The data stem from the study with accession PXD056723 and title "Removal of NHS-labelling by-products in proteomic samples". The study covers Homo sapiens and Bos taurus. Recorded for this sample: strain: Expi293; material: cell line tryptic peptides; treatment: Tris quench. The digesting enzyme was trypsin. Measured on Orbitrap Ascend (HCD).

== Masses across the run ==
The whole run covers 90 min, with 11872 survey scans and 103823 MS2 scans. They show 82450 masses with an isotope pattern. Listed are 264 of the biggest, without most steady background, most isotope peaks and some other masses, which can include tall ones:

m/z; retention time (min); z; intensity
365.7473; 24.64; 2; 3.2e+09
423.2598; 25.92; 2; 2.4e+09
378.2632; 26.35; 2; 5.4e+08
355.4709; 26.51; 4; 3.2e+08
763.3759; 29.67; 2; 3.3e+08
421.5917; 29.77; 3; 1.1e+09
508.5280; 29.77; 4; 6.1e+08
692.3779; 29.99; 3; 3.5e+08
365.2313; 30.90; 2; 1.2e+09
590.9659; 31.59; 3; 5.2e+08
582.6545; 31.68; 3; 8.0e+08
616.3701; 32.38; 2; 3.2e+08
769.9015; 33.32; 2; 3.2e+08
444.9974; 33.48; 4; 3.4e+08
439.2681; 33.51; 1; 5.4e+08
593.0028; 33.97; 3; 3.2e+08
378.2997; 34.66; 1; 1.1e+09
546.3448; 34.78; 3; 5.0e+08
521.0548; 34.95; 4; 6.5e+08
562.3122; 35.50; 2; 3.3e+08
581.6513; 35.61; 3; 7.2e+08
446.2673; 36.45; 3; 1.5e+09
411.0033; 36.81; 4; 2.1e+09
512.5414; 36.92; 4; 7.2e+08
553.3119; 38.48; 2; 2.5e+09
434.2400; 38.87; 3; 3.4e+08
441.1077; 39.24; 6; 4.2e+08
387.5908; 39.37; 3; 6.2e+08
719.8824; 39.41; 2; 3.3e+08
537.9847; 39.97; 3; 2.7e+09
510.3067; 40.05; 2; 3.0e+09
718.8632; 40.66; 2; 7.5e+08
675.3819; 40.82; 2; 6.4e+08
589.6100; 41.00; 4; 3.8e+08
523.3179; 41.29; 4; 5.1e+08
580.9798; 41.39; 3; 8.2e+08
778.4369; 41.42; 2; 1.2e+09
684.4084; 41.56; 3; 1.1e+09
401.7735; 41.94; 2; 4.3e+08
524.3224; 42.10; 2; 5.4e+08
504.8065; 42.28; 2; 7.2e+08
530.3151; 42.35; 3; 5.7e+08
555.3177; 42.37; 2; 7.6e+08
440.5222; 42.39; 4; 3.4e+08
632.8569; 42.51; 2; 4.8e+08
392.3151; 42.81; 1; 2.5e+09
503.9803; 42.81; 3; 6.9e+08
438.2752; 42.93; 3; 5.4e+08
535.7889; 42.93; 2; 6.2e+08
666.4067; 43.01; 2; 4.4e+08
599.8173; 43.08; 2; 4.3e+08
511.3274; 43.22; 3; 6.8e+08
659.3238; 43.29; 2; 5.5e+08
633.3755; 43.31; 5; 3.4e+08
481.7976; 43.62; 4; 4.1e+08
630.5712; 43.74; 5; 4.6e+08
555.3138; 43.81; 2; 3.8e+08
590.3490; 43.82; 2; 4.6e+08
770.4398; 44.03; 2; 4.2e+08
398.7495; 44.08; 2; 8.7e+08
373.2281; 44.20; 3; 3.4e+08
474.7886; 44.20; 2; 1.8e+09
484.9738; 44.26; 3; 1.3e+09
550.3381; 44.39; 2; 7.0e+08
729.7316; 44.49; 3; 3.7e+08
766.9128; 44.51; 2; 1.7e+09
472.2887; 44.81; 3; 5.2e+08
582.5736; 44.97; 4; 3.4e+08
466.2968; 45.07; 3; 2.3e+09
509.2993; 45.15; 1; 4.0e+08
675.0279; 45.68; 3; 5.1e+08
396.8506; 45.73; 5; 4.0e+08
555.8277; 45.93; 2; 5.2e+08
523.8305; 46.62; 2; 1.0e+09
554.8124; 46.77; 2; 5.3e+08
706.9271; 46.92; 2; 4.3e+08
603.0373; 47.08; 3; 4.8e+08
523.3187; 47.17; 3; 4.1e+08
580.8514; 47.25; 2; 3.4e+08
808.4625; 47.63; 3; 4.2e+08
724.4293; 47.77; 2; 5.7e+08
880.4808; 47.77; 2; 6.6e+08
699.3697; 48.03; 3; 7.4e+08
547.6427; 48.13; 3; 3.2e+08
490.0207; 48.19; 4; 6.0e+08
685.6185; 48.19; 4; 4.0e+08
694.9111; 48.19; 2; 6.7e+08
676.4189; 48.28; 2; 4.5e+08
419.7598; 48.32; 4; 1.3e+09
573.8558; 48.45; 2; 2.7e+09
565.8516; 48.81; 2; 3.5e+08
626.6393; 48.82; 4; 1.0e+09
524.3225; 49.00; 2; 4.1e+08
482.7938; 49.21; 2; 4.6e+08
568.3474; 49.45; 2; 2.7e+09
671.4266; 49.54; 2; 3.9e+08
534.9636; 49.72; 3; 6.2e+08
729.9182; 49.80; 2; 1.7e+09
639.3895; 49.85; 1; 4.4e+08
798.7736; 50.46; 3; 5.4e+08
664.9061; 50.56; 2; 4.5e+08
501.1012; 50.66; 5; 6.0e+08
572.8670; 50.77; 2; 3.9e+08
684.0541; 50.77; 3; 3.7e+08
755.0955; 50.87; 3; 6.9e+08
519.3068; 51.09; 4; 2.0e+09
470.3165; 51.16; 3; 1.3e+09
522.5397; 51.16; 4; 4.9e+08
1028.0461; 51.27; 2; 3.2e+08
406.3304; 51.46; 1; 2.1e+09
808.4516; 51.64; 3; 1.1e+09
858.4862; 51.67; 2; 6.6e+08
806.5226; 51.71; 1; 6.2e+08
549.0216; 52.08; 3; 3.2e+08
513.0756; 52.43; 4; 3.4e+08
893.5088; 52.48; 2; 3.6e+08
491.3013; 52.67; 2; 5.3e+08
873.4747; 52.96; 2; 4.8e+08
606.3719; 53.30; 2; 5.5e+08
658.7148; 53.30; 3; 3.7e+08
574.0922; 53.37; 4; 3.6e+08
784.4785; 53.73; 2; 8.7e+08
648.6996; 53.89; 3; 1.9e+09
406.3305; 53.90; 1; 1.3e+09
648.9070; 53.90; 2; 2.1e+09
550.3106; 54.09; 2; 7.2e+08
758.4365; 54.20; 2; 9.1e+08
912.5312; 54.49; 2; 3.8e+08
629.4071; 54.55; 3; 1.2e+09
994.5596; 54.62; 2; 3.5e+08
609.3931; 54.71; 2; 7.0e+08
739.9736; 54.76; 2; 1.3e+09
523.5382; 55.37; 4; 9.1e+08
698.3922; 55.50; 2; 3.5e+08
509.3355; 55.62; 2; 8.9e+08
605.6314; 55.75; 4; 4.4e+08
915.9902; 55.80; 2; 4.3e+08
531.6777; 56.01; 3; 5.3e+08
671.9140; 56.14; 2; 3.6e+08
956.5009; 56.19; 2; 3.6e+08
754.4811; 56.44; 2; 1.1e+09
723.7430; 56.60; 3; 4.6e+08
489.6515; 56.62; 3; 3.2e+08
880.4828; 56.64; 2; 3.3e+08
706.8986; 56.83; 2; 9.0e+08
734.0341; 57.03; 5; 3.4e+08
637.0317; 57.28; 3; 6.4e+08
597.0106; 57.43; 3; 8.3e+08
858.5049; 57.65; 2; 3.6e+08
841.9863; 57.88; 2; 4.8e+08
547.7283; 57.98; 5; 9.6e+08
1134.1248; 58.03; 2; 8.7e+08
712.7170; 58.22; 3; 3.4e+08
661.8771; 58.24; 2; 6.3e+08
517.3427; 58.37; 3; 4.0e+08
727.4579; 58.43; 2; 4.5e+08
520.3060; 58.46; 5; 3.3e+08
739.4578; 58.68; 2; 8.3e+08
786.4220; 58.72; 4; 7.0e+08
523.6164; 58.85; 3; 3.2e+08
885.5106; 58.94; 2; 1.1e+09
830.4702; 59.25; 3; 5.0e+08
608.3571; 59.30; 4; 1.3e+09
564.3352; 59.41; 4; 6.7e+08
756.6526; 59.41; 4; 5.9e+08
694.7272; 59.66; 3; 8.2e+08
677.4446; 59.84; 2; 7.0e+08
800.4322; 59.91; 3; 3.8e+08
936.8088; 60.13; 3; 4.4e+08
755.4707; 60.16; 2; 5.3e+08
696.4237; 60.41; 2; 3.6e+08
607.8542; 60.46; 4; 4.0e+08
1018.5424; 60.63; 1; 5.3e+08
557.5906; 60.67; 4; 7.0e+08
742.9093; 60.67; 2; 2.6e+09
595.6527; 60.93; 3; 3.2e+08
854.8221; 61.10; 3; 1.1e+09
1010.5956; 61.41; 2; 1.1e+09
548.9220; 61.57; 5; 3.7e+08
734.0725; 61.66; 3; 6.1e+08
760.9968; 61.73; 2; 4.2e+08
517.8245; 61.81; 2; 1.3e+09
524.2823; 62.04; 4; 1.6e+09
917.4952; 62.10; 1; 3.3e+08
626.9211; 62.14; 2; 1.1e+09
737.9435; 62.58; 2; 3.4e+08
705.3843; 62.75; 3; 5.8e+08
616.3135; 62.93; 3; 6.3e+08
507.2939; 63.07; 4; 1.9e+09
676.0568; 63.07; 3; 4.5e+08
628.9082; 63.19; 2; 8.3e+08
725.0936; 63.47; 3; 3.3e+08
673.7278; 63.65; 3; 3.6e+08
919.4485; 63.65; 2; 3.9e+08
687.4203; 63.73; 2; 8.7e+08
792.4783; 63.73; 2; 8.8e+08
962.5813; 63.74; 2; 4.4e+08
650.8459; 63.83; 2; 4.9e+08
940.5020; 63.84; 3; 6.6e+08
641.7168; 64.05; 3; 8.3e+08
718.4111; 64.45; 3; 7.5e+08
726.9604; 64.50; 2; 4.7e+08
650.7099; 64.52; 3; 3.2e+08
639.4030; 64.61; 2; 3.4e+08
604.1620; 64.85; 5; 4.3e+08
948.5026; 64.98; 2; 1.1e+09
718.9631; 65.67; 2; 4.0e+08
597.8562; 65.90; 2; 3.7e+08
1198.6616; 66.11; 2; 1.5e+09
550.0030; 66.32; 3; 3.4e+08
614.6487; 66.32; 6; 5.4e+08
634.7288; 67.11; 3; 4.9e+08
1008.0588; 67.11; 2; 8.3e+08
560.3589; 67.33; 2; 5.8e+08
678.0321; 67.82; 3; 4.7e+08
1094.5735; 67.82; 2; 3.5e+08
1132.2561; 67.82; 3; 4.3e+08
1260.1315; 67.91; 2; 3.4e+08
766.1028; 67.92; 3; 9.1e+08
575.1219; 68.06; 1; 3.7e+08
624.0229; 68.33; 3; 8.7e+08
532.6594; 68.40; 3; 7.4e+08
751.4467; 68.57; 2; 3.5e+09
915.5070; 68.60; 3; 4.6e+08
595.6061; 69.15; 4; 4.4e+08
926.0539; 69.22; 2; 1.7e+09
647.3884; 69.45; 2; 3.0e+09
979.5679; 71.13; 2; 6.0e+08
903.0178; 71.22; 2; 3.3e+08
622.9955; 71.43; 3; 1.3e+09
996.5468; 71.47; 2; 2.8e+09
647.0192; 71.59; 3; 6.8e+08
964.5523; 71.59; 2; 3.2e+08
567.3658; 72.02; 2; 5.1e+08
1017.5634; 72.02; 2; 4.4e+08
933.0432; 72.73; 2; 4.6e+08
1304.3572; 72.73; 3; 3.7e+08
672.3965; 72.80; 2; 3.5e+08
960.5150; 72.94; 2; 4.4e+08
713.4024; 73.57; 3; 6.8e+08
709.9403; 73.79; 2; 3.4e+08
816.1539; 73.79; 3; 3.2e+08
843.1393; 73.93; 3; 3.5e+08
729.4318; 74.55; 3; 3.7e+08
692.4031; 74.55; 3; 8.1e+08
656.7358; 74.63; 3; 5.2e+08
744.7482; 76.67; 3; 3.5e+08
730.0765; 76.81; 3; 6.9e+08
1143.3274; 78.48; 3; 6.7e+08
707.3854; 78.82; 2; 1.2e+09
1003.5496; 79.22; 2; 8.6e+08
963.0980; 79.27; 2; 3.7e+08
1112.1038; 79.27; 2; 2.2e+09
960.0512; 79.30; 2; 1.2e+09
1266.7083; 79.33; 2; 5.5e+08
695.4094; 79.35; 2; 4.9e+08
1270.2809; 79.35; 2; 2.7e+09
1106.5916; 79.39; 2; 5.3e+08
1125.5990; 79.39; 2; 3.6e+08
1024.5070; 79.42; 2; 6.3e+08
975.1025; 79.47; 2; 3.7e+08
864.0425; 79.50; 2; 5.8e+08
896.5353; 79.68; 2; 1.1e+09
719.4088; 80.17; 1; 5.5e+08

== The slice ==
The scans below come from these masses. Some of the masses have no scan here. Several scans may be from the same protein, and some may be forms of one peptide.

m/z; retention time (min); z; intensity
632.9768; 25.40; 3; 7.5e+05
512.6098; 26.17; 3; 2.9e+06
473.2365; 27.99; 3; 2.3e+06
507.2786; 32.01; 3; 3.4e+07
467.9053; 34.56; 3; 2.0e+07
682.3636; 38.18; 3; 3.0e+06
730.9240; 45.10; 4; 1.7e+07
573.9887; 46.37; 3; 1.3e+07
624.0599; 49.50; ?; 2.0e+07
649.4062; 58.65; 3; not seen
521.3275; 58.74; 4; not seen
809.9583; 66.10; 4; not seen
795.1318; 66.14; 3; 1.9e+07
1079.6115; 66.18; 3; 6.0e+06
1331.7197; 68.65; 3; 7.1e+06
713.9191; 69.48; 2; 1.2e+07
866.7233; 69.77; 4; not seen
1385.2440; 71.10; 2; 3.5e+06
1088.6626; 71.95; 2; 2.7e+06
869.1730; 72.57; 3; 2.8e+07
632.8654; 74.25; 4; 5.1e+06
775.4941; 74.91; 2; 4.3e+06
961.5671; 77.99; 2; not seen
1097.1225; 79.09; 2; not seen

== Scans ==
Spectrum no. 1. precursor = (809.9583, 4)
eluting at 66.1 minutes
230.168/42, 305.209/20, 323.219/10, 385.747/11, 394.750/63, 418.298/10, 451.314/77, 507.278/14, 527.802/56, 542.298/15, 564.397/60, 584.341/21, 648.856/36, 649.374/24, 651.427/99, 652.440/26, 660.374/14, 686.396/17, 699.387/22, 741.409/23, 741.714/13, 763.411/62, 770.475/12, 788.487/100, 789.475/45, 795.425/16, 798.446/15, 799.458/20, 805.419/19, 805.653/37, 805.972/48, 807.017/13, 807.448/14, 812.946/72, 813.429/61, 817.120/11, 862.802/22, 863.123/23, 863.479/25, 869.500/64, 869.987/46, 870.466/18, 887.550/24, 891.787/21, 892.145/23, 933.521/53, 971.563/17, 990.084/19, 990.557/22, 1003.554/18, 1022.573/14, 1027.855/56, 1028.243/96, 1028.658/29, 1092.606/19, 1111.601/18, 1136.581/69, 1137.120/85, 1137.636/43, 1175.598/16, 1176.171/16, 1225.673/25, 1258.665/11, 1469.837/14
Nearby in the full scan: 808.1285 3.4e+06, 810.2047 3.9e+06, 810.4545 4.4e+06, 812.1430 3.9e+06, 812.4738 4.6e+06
Fragment annotation: 451.314 [y1], 564.397 [y2], 651.427 [y3], 788.487 [y4], 394.750 [y4(2+)], 887.550 [y5], 686.396 [y9(2+)], 507.278 [b2], 527.802 [b4(2+)], 584.341 [b5(2+)], 648.856 [b6(2+)], 699.387 [b7(2+)], 763.411 [b8(2+)], 812.946 [b9(2+)], 869.500 [b10(2+)], 933.521 [b11(2+)], 990.084 [b12(2+)], 1111.601 [b14(2+)], 862.802 [b17(3+)], 770.475 [y4-H2O], 385.747 [y4-H2O(2+)], 741.409 [y10-H2O(2+)], 798.446 [y11-NH3(2+)], 305.209 [cleaved tag]
Putative peptide: [TMTpro]-SDK[TMTpro]DLETQVIQLNEQVHSLK[TMTpro], probability 0.99

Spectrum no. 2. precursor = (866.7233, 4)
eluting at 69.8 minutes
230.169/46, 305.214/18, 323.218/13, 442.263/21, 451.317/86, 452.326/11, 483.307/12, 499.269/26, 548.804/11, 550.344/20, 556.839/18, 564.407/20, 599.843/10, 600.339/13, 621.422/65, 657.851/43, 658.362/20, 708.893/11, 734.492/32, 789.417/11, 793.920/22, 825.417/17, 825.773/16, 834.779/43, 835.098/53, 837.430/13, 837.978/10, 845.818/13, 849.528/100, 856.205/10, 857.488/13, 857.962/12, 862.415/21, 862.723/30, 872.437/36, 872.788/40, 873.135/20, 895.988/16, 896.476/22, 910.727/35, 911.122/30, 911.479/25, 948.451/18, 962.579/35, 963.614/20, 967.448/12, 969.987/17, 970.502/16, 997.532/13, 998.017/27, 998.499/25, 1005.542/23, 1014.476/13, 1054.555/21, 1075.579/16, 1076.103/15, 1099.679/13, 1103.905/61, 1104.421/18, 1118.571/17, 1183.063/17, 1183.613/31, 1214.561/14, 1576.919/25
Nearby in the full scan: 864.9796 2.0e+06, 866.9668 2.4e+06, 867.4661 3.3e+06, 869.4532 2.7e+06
Fragment annotation: 451.317 [y1], 564.407 [y2], 621.422 [y3], 849.528 [y5], 1099.679 [y7], 550.344 [y7(2+)], 1075.579 [y17(2+)], 483.307 [b3(2+)], 556.839 [b4(2+)], 793.920 [b9(2+)], 998.017 [b13(2+)], 1054.555 [b14(2+)], 1118.571 [b15(2+)], 857.488 [y13-NH3(2+)], 305.214 [cleaved tag]
Putative peptide: [TMTpro]-K[TMTpro]NNFSDTGNFGFGIQEHIDLGIK[TMTpro], probability 0.99

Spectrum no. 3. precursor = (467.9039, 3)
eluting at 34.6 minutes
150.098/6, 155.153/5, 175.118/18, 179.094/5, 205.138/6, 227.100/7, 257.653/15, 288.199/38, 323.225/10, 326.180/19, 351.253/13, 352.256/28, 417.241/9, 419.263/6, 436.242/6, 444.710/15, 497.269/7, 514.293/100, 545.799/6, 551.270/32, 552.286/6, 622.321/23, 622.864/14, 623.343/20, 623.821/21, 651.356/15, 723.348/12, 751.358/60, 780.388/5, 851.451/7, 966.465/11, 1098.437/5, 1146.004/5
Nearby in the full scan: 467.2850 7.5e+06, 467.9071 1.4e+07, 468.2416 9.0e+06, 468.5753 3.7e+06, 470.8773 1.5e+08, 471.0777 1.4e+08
Fragment annotation: 175.118 [y1], 288.199 [y2], 417.241 [y3], 514.293 [y4], 257.653 [y4(2+)], 651.356 [y5], 326.180 [y5(2+)], 780.388 [y6], 851.451 [y7], 966.465 [y8], 551.270 [b2], 622.321 [b3], 751.358 [b4], 444.710 [b5(2+)], 497.269 [y4-NH3], 227.100 [internal-PE]
Putative peptide: [TMTpro]-MDAEHPELR, probability 0.99

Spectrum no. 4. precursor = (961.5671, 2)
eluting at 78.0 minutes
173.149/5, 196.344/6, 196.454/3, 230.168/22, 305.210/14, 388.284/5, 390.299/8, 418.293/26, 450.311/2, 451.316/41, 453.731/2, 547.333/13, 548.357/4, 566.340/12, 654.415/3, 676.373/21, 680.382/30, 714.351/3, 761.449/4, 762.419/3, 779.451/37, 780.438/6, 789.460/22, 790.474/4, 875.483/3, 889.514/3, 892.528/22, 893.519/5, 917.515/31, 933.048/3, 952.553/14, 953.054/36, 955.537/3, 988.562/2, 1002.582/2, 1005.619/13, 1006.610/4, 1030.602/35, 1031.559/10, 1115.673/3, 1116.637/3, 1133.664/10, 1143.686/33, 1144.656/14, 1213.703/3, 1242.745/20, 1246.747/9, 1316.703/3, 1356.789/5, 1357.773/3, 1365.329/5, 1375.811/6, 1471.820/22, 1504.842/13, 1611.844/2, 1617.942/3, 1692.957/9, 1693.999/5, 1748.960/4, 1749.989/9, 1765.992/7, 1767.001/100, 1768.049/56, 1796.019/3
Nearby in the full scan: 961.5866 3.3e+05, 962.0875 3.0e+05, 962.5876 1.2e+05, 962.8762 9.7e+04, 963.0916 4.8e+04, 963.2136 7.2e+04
Fragment annotation: 451.316 [y1], 566.340 [y2], 680.382 [y3], 779.451 [y4], 892.528 [y5], 1005.619 [y6], 1133.664 [y7], 1246.747 [y8], 1375.811 [y9], 1504.842 [y10], 418.293 [b1], 547.333 [b2], 676.373 [b3], 789.460 [b4], 917.515 [b5], 1030.602 [b6], 1143.686 [b7], 1242.745 [b8], 1356.789 [b9], 1471.820 [b10], 761.449 [y4-H2O], 762.419 [y4-NH3], 1115.673 [y7-H2O], 1116.637 [y7-NH3], 1357.773 [y9-H2O], 390.299 [a1], 952.553 [p-H2O(2+)], 953.054 [p-NH3(2+)], 305.210 [cleaved tag]
Putative peptide: [TMTpro]-IEELQLIVNDK[TMTpro], probability 0.99

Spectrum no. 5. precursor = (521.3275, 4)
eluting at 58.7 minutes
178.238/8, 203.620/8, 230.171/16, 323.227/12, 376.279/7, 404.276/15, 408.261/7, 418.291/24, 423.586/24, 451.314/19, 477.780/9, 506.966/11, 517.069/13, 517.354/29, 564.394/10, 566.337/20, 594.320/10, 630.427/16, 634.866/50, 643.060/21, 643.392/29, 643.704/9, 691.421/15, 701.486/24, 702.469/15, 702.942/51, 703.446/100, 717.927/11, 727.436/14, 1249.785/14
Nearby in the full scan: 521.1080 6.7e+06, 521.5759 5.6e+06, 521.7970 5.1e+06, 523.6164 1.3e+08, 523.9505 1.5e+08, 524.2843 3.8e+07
Fragment annotation: 451.314 [y1], 564.394 [y2], 566.337 [y7(2+)], 634.866 [y8(2+)], 423.586 [y8(3+)], 691.421 [y9(2+)], 404.276 [b1], 517.354 [b2], 701.486 [b4], 408.261 [b8(3+)], 506.966 [b11(3+)], 717.927 [y10-H2O(2+)], 376.279 [a1], 517.069 [p-NH3(4+)]
Putative peptide: [TMTpro]-VLLALHDRAPQLK[TMTpro], probability 0.99

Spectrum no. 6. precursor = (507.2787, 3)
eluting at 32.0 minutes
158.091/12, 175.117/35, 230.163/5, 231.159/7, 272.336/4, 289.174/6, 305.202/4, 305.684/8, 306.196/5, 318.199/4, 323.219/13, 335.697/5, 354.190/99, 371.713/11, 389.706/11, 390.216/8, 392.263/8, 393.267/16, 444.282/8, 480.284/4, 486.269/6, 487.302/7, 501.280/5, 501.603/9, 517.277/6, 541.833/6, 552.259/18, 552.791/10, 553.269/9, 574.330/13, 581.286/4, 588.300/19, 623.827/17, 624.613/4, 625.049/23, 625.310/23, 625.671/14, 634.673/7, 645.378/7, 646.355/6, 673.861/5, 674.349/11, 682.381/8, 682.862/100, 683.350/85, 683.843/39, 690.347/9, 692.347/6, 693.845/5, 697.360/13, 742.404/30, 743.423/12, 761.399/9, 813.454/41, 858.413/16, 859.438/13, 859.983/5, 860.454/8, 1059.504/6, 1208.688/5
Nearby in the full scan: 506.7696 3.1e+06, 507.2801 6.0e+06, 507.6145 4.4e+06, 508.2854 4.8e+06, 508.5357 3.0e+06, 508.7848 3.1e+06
Fragment annotation: 175.117 [y1], 487.302 [y5], 574.330 [y6], 645.378 [y7], 742.404 [y8], 371.713 [y8(2+)], 813.454 [y9], 1059.504 [y11], 231.159 [b1(2+)], 354.190 [b3(2+)], 389.706 [b4(2+)], 517.277 [b7(2+)], 552.791 [b8(2+)], 588.300 [b9(2+)], 623.827 [b10(2+)], 158.091 [y1-NH3], 690.347 [b3-NH3], 761.399 [b4-NH3], 501.280 [p-H2O(3+)], 501.603 [p-NH3(3+)]
Putative peptide: [TMTpro]-RMDAPASAAAVR, probability 0.99

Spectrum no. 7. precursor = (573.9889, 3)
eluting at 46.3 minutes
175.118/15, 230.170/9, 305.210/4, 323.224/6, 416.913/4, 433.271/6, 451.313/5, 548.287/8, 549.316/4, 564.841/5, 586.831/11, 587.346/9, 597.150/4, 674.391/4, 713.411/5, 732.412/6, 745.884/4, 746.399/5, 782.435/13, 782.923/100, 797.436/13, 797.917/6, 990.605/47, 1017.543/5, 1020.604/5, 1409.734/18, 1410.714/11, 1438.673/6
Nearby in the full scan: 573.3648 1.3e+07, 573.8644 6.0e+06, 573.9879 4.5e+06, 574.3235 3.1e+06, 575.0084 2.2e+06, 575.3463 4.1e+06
Fragment annotation: no ion series assigned
Putative peptide: unidentified

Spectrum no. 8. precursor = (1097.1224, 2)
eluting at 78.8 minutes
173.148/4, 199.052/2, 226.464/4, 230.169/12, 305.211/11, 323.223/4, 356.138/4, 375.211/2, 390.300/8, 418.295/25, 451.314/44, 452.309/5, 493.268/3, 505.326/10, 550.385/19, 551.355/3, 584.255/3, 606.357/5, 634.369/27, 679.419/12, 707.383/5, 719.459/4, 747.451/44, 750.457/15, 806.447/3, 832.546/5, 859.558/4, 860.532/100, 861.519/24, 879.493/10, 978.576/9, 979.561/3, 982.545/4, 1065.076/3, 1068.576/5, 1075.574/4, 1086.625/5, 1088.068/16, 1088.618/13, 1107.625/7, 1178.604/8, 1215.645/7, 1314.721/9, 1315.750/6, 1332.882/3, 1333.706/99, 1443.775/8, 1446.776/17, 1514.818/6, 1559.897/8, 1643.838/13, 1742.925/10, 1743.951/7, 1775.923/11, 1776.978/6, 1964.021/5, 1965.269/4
Fragment annotation: 451.314 [y1], 550.385 [y2], 679.419 [y3], 750.457 [y4], 879.493 [y5], 978.576 [y6], 1107.625 [y7], 1333.706 [y9], 1446.776 [y10], 1559.897 [y11], 1775.923 [y13], 418.295 [b1], 505.326 [b2], 634.369 [b3], 747.451 [b4], 860.532 [b5], 1086.625 [b7], 1215.645 [b8], 1314.721 [b9], 1443.775 [b10], 1514.818 [b11], 1643.838 [b12], 1742.925 [b13], 390.300 [a1], 719.459 [a4], 1088.618 [p-NH3(2+)], 584.255 [internal-PEEVE], 305.211 [cleaved tag]
Putative peptide: [TMTpro]-LSELLPEEVEAEVK[TMTpro], probability 0.99

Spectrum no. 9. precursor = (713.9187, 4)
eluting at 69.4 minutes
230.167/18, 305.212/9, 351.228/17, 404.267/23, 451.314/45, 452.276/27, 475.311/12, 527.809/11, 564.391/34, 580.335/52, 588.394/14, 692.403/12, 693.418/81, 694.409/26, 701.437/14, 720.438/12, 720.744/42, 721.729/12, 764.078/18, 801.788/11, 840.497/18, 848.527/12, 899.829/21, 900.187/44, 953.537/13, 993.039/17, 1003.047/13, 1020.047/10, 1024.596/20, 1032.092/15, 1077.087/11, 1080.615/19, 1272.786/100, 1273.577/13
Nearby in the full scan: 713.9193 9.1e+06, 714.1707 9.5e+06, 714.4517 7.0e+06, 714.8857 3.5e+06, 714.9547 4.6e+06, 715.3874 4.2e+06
Fragment annotation: no ion series assigned
Putative peptide: unassigned

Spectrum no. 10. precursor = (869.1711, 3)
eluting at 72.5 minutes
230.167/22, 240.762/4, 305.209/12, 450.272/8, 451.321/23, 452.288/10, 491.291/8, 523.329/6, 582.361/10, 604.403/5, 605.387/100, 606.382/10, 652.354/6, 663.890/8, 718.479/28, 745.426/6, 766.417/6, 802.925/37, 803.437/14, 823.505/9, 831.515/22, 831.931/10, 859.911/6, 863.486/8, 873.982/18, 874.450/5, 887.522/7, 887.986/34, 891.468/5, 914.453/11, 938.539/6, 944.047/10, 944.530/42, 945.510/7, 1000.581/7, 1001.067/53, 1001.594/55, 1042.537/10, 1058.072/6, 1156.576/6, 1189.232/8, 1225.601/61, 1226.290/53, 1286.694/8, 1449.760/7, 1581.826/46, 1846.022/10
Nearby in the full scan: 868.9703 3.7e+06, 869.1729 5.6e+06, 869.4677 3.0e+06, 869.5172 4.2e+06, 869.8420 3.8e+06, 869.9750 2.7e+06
Fragment annotation: 451.321 [y1], 605.387 [y3], 718.479 [y4], 491.291 [b1], 766.417 [b3], 663.890 [b5(2+)], 745.426 [b6(2+)], 802.925 [b7(2+)], 887.986 [b9(2+)], 944.530 [b10(2+)], 1001.067 [b11(2+)], 863.486 [p-NH3(3+)]
Putative peptide: [TMTpro]-WFQQK[TMTpro]YDGIILPGK[TMTpro], probability 0.99

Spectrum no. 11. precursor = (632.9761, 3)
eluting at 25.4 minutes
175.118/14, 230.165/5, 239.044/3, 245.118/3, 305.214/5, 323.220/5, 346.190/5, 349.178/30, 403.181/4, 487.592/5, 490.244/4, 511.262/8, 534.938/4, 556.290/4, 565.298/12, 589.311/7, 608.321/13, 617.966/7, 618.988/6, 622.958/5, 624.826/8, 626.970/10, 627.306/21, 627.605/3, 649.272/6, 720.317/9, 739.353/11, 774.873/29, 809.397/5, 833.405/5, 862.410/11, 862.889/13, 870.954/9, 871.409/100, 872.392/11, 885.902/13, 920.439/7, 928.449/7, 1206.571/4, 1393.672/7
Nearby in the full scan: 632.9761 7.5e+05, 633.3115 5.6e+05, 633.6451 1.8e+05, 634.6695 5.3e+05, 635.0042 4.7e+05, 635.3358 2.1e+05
Fragment annotation: 175.118 [y1], 349.178 [y3], 720.317 [y7], 833.405 [y8], 920.439 [y9], 1206.571 [y12], 739.353 [y14(2+)], 346.190 [b3(2+)], 589.311 [b8(2+)], 624.826 [b9(2+)], 774.873 [b12(2+)], 809.397 [b13-H2O(2+)], 626.970 [p-H2O(3+)], 627.306 [p-NH3(3+)], 305.214 [cleaved tag]
Putative peptide: [TMTpro]-DRDGTQSLAANDSSR, probability 0.99

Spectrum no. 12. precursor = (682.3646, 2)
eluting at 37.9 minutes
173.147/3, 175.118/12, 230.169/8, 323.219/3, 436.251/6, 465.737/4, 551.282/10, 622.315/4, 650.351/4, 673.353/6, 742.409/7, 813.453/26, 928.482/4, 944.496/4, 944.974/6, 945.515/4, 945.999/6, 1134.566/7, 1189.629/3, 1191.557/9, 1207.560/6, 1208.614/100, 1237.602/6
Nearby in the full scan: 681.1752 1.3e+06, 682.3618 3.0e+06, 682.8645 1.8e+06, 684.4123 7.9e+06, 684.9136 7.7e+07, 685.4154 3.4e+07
Relative to scan 6, the neutral mass is about 156.10 Da lighter. Shared peaks include scan 6's y1, y8 and y9.
Fragment annotation: 175.118 [y1], 742.409 [y8], 813.453 [y9], 928.482 [y10], 436.251 [b1], 551.282 [b2], 622.315 [b3], 1189.629 [b10], 673.353 [p-H2O(2+)]
Putative peptide: [TMTpro]-MDAPASAAAVR, probability 0.90

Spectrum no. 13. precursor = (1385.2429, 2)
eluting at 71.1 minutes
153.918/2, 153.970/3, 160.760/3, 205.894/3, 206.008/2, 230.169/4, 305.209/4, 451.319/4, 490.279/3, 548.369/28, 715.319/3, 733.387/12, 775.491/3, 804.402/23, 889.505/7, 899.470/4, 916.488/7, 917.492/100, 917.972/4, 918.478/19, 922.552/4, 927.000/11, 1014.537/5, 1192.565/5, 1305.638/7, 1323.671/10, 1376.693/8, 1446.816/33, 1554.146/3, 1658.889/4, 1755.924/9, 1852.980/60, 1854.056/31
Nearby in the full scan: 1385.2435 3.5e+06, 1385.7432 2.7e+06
Fragment annotation: 451.319 [y1], 548.369 [y2], 775.491 [y4], 922.552 [y5], 1446.816 [y10], 1658.889 [y12], 1755.924 [y13], 1852.980 [y14], 927.000 [y14(2+)], 733.387 [b4], 804.402 [b5], 917.492 [b6], 1014.537 [b7], 1323.671 [b10], 918.478 [y14-NH3(2+)], 899.470 [b6-H2O], 1305.638 [b10-H2O], 305.209 [cleaved tag]
Putative peptide: [TMTpro]-QGQDAIPPPDPGEQIFNLPK[TMTpro], probability 0.99

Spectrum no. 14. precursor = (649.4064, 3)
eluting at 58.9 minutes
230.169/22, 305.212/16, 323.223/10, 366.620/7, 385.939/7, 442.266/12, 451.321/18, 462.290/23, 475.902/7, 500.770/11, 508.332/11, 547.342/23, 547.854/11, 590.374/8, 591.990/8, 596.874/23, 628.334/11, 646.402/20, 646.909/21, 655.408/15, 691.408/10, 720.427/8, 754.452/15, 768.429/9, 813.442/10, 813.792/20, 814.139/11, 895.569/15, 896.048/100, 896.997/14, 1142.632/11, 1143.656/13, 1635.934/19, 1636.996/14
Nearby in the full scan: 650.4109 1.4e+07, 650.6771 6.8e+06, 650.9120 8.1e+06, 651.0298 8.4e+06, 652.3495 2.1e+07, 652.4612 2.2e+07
Fragment annotation: 451.321 [y1], 508.332 [y2], 655.408 [y3], 462.290 [b3(2+)], 547.342 [b5(2+)], 596.874 [b6(2+)], 646.402 [b7(2+)], 895.569 [a3], 305.212 [cleaved tag], 646.909 [b7(2+)+i]
Putative peptide: [TMTpro]-AK[TMTpro]DGLVVFGK[TMTpro], probability 0.99

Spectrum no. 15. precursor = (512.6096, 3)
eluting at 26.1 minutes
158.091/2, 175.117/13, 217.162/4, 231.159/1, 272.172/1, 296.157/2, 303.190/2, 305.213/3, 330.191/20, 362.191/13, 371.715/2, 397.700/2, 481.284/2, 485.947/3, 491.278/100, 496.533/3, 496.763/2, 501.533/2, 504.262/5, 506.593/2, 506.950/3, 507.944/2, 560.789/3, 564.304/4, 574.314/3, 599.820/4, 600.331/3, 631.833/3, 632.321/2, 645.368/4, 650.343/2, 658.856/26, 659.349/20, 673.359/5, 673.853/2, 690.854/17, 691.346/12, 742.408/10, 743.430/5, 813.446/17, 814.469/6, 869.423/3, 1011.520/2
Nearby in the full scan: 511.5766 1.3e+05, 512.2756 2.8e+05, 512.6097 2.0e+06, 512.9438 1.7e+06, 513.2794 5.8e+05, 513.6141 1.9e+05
Relative to scan 6, the neutral mass is about 15.99 Da heavier. Shared peaks include scan 6's b1(2+), y1, y7, y8, y8(2+) and y9. Moved by the same mass, divided by the ion's charge: scan 6's b3(2+) to 362.191, b8(2+) to 560.789, b10(2+) to 631.833.
Fragment annotation: 175.117 [y1], 645.368 [y7], 742.408 [y8], 371.715 [y8(2+)], 813.446 [y9], 231.159 [b1(2+)], 362.191 [b3(2+)], 560.789 [b8(2+)], 631.833 [b10(2+)], 158.091 [y1-NH3], 1011.520 [y11-CH4SO], 491.278 [p-CH4SO(3+)], 305.213 [cleaved tag]
Putative peptide: [TMTpro]-RM[Oxidation]DAPASAAAVR, probability 0.99

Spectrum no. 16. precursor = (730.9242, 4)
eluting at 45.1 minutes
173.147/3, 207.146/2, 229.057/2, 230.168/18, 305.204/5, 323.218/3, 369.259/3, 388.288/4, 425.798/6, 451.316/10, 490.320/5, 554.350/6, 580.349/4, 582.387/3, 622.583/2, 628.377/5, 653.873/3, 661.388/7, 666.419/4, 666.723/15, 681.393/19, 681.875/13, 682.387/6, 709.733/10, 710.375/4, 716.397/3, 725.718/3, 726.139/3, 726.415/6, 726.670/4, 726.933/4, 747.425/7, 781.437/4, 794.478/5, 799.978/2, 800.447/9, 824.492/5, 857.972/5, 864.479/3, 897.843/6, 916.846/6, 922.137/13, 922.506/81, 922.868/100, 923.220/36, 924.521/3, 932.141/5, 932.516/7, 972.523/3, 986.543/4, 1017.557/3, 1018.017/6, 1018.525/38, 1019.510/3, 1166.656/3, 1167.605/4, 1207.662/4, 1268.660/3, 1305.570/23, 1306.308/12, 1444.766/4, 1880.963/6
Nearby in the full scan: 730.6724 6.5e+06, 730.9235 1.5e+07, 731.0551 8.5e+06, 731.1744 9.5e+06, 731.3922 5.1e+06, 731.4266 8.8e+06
Fragment annotation: 451.316 [y1], 580.349 [y2], 681.393 [y3], 794.478 [y4], 1167.605 [y7], 800.447 [y8(2+)], 857.972 [y9(2+)], 369.259 [b1(2+)], 425.798 [b2(2+)], 490.320 [b3(2+)], 554.350 [b4(2+)], 661.388 [b6(2+)], 628.377 [b8(3+)], 666.723 [b9(3+)], 709.733 [b10(3+)], 747.425 [b11(3+)], 726.415 [p-H2O(4+)], 726.670 [p-NH3(4+)]
Putative peptide: [TMTpro]-K[TMTpro]IEQVDK[TMTpro]EDEITEK[TMTpro], probability 0.99

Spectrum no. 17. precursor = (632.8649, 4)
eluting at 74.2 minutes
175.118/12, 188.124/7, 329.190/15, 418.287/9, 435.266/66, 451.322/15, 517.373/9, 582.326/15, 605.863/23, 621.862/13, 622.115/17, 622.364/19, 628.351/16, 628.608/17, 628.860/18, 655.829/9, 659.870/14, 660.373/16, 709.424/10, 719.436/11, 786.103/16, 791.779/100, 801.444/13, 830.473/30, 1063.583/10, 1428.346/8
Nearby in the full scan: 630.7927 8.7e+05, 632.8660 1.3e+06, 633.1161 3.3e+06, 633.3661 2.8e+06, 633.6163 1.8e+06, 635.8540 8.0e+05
Fragment annotation: 175.118 [y1], 329.190 [y3], 435.266 [y8(2+)], 605.863 [y11(2+)], 719.436 [b4], 659.870 [b9(2+)], 830.473 [b12(2+)], 628.608 [p-NH3(4+)], 628.860 [p-NH3(4+)+i], 660.373 [b9(2+)+i]
Putative peptide: [TMTpro]-VIMATNRIDILDSALLRPGR, probability 0.90

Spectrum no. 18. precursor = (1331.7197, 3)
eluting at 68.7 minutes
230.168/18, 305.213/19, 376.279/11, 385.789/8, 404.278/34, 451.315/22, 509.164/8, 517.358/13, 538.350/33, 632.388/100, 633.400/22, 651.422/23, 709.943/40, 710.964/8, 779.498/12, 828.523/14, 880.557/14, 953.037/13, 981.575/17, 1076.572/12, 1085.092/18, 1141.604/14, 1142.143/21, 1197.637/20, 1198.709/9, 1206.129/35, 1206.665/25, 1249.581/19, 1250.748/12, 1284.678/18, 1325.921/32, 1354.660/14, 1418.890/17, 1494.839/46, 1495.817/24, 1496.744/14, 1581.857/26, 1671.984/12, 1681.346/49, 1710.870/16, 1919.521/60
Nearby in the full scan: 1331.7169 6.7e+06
Fragment annotation: 451.315 [y1], 538.350 [y2], 779.498 [y4], 880.557 [y5], 981.575 [y6], 1284.678 [y9], 1494.839 [y11], 1581.857 [y12], 404.278 [b1], 517.358 [b2], 632.388 [b3], 828.523 [b5], 1418.890 [b8], 709.943 [b8(2+)], 953.037 [b13(2+)], 1085.092 [b15(2+)], 1076.572 [b15-NH3(2+)], 1197.637 [b17-NH3(2+)], 305.213 [cleaved tag]
Putative peptide: [TMTpro]-VIDPVTGK[TMTpro]PC[Carbamidomethyl]AGTTYLESPLSSETTQLSK[TMTpro] via the M+1 peak, probability 0.99

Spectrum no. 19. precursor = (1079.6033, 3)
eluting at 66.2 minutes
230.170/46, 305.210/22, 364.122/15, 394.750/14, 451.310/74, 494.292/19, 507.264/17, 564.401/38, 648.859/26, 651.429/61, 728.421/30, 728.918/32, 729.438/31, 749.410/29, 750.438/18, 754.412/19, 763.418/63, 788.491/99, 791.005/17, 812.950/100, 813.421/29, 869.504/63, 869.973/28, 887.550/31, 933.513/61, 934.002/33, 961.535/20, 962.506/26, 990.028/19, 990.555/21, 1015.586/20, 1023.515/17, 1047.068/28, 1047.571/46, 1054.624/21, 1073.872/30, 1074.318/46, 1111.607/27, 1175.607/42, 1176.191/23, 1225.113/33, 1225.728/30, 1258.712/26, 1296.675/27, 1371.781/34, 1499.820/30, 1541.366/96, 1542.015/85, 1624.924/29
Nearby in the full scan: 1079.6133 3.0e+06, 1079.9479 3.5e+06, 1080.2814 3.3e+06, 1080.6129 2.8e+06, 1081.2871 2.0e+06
Same neutral mass as scan 1, at another charge and at about the same time. The peaks in common include that scan's b10(2+), b11(2+), b14(2+), y2, y3, y4, y4(2+) and y5.
Fragment annotation: 564.401 [y2], 651.429 [y3], 788.491 [y4], 394.750 [y4(2+)], 887.550 [y5], 1258.712 [y8], 1371.781 [y9], 750.438 [y10(2+)], 507.264 [b2], 648.859 [b6(2+)], 763.418 [b8(2+)], 1624.924 [b9], 812.950 [b9(2+)], 869.504 [b10(2+)], 933.513 [b11(2+)], 1111.607 [b14(2+)], 754.412 [b8-H2O(2+)]
Putative peptide: [TMTpro]-SDK[TMTpro]DLETQVIQLNEQVHSLK[TMTpro], probability 0.99

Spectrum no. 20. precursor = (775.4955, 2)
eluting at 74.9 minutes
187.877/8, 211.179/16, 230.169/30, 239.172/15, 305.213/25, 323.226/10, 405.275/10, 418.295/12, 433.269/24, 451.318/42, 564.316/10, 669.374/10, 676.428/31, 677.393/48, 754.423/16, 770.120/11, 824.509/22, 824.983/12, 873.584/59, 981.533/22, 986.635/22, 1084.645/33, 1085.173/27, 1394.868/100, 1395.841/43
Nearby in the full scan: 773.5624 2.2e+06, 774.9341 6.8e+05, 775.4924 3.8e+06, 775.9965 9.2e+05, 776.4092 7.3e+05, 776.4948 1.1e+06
Fragment annotation: no ion series assigned
Putative peptide: no peptide assigned

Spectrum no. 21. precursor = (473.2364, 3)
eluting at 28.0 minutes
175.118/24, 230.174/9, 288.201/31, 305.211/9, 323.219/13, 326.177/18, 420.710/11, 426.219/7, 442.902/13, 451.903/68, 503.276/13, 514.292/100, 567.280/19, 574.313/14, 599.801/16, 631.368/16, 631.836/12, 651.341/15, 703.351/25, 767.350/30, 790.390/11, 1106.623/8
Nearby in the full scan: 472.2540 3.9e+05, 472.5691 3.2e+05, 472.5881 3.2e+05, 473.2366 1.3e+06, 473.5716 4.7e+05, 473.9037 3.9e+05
Compared with scan 3, the neutral mass is about 16.00 Da heavier. The peaks in common include scan 3's y1, y2, y4 and y5(2+). Shifted by that mass: that scan's b4 to 767.350.
Fragment annotation: 175.118 [y1], 288.201 [y2], 514.292 [y4], 326.177 [y5(2+)], 426.219 [y7(2+)], 767.350 [b4], 503.276 [b2-CH4SO], 574.313 [b3-CH4SO], 703.351 [b4-CH4SO], 451.903 [p-CH4SO(3+)], 305.211 [cleaved tag]
Putative peptide: [TMTpro]-M[Oxidation]DAEHPELR, probability 0.99

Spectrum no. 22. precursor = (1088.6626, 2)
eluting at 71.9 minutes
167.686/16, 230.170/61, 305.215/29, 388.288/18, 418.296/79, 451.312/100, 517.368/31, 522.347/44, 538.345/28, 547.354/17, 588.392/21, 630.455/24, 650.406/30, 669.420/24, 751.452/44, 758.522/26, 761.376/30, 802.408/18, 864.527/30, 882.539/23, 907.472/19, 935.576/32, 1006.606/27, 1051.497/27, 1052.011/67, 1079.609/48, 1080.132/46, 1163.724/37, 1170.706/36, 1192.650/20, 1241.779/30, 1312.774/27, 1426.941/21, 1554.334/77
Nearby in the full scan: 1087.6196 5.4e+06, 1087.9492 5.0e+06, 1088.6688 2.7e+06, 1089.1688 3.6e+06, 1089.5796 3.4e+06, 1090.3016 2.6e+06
Fragment annotation: 451.312 [y1], 522.347 [y2], 650.406 [y3], 751.452 [y4], 864.527 [y5], 935.576 [y6], 1006.606 [y7], 418.296 [b1], 517.368 [b2], 630.455 [b3], 758.522 [b4], 1170.706 [b8], 1312.774 [b10], 1080.132 [p-NH3(2+)]
Putative peptide: [TMTpro]-IVLQGNQLAALTQAK[TMTpro], probability 0.99

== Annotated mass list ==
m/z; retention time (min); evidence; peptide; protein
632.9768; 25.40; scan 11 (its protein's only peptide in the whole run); [TMTpro]-DRDGTQSLAANDSSR; DOP1B (rests on one peptide)
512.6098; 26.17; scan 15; [TMTpro]-RM[Oxidation]DAPASAAAVR; AKR7A2
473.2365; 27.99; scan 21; [TMTpro]-M[Oxidation]DAEHPELR; SCRN1
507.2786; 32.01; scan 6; [TMTpro]-RMDAPASAAAVR; AKR7A2
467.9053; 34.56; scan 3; [TMTpro]-MDAEHPELR; SCRN1
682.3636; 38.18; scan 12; [TMTpro]-MDAPASAAAVR; AKR7A2
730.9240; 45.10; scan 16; [TMTpro]-K[TMTpro]IEQVDK[TMTpro]EDEITEK[TMTpro]; NOP58
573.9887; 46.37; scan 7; unassigned; -
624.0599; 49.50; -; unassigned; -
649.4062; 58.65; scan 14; [TMTpro]-AK[TMTpro]DGLVVFGK[TMTpro]; SCRN1
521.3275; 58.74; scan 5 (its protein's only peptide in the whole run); [TMTpro]-VLLALHDRAPQLK[TMTpro]; ASH2L (rests on one peptide)
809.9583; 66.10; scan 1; [TMTpro]-SDK[TMTpro]DLETQVIQLNEQVHSLK[TMTpro]; MAPRE2
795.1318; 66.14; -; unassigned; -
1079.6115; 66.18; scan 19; [TMTpro]-SDK[TMTpro]DLETQVIQLNEQVHSLK[TMTpro]; MAPRE2
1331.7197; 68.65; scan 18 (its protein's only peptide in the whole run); [TMTpro]-VIDPVTGK[TMTpro]PC[Carbamidomethyl]AGTTYLESPLSSETTQLSK[TMTpro] via the M+1 peak; MRPS17 (rests on one peptide)
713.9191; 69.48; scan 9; unassigned; -
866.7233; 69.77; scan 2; [TMTpro]-K[TMTpro]NNFSDTGNFGFGIQEHIDLGIK[TMTpro]; RPL11
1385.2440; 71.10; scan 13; [TMTpro]-QGQDAIPPPDPGEQIFNLPK[TMTpro]; MAPRE2
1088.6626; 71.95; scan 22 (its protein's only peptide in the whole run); [TMTpro]-IVLQGNQLAALTQAK[TMTpro]; CHD8 (rests on one peptide)
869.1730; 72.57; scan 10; [TMTpro]-WFQQK[TMTpro]YDGIILPGK[TMTpro]; RPL11
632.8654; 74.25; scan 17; [TMTpro]-VIMATNRIDILDSALLRPGR; PSMC5
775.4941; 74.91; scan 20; unassigned; -
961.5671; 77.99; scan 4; [TMTpro]-IEELQLIVNDK[TMTpro]; PSMC5
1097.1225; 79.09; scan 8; [TMTpro]-LSELLPEEVEAEVK[TMTpro]; NOP58

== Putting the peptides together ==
- Scans 1, 13 and 19: 2 peptides of Microtubule-associated protein RP/EB family member 2 (MAPRE2, Q15555). These scans cover residues 174-193 and 236-255 of its 327 residues.
- Scans 2 and 10: 2 peptides of Large ribosomal subunit protein uL5 (RPL11, P62913). These scans cover residues 96-118 and 165-178 of its 178 residues.
- Scans 3, 14 and 21: 2 peptides of Secernin-1 (SCRN1, Q12765). These scans cover residues 17-26 and 197-205 of its 414 residues.
- Scans 4 and 17: 2 peptides of 26S proteasome regulatory subunit 8 (PSMC5, P62195). These scans cover residues 28-38 and 291-310 of its 406 residues.
- Scans 6, 12 and 15: 2 peptides of Aflatoxin B1 aldehyde reductase member 2 (AKR7A2, O43488). These scans cover residues 50-61 of its 359 residues.
- Scans 8 and 16: 2 peptides of Nucleolar protein 58 (NOP58, Q9Y2X3). These scans cover residues 222-235 and 444-457 of its 529 residues.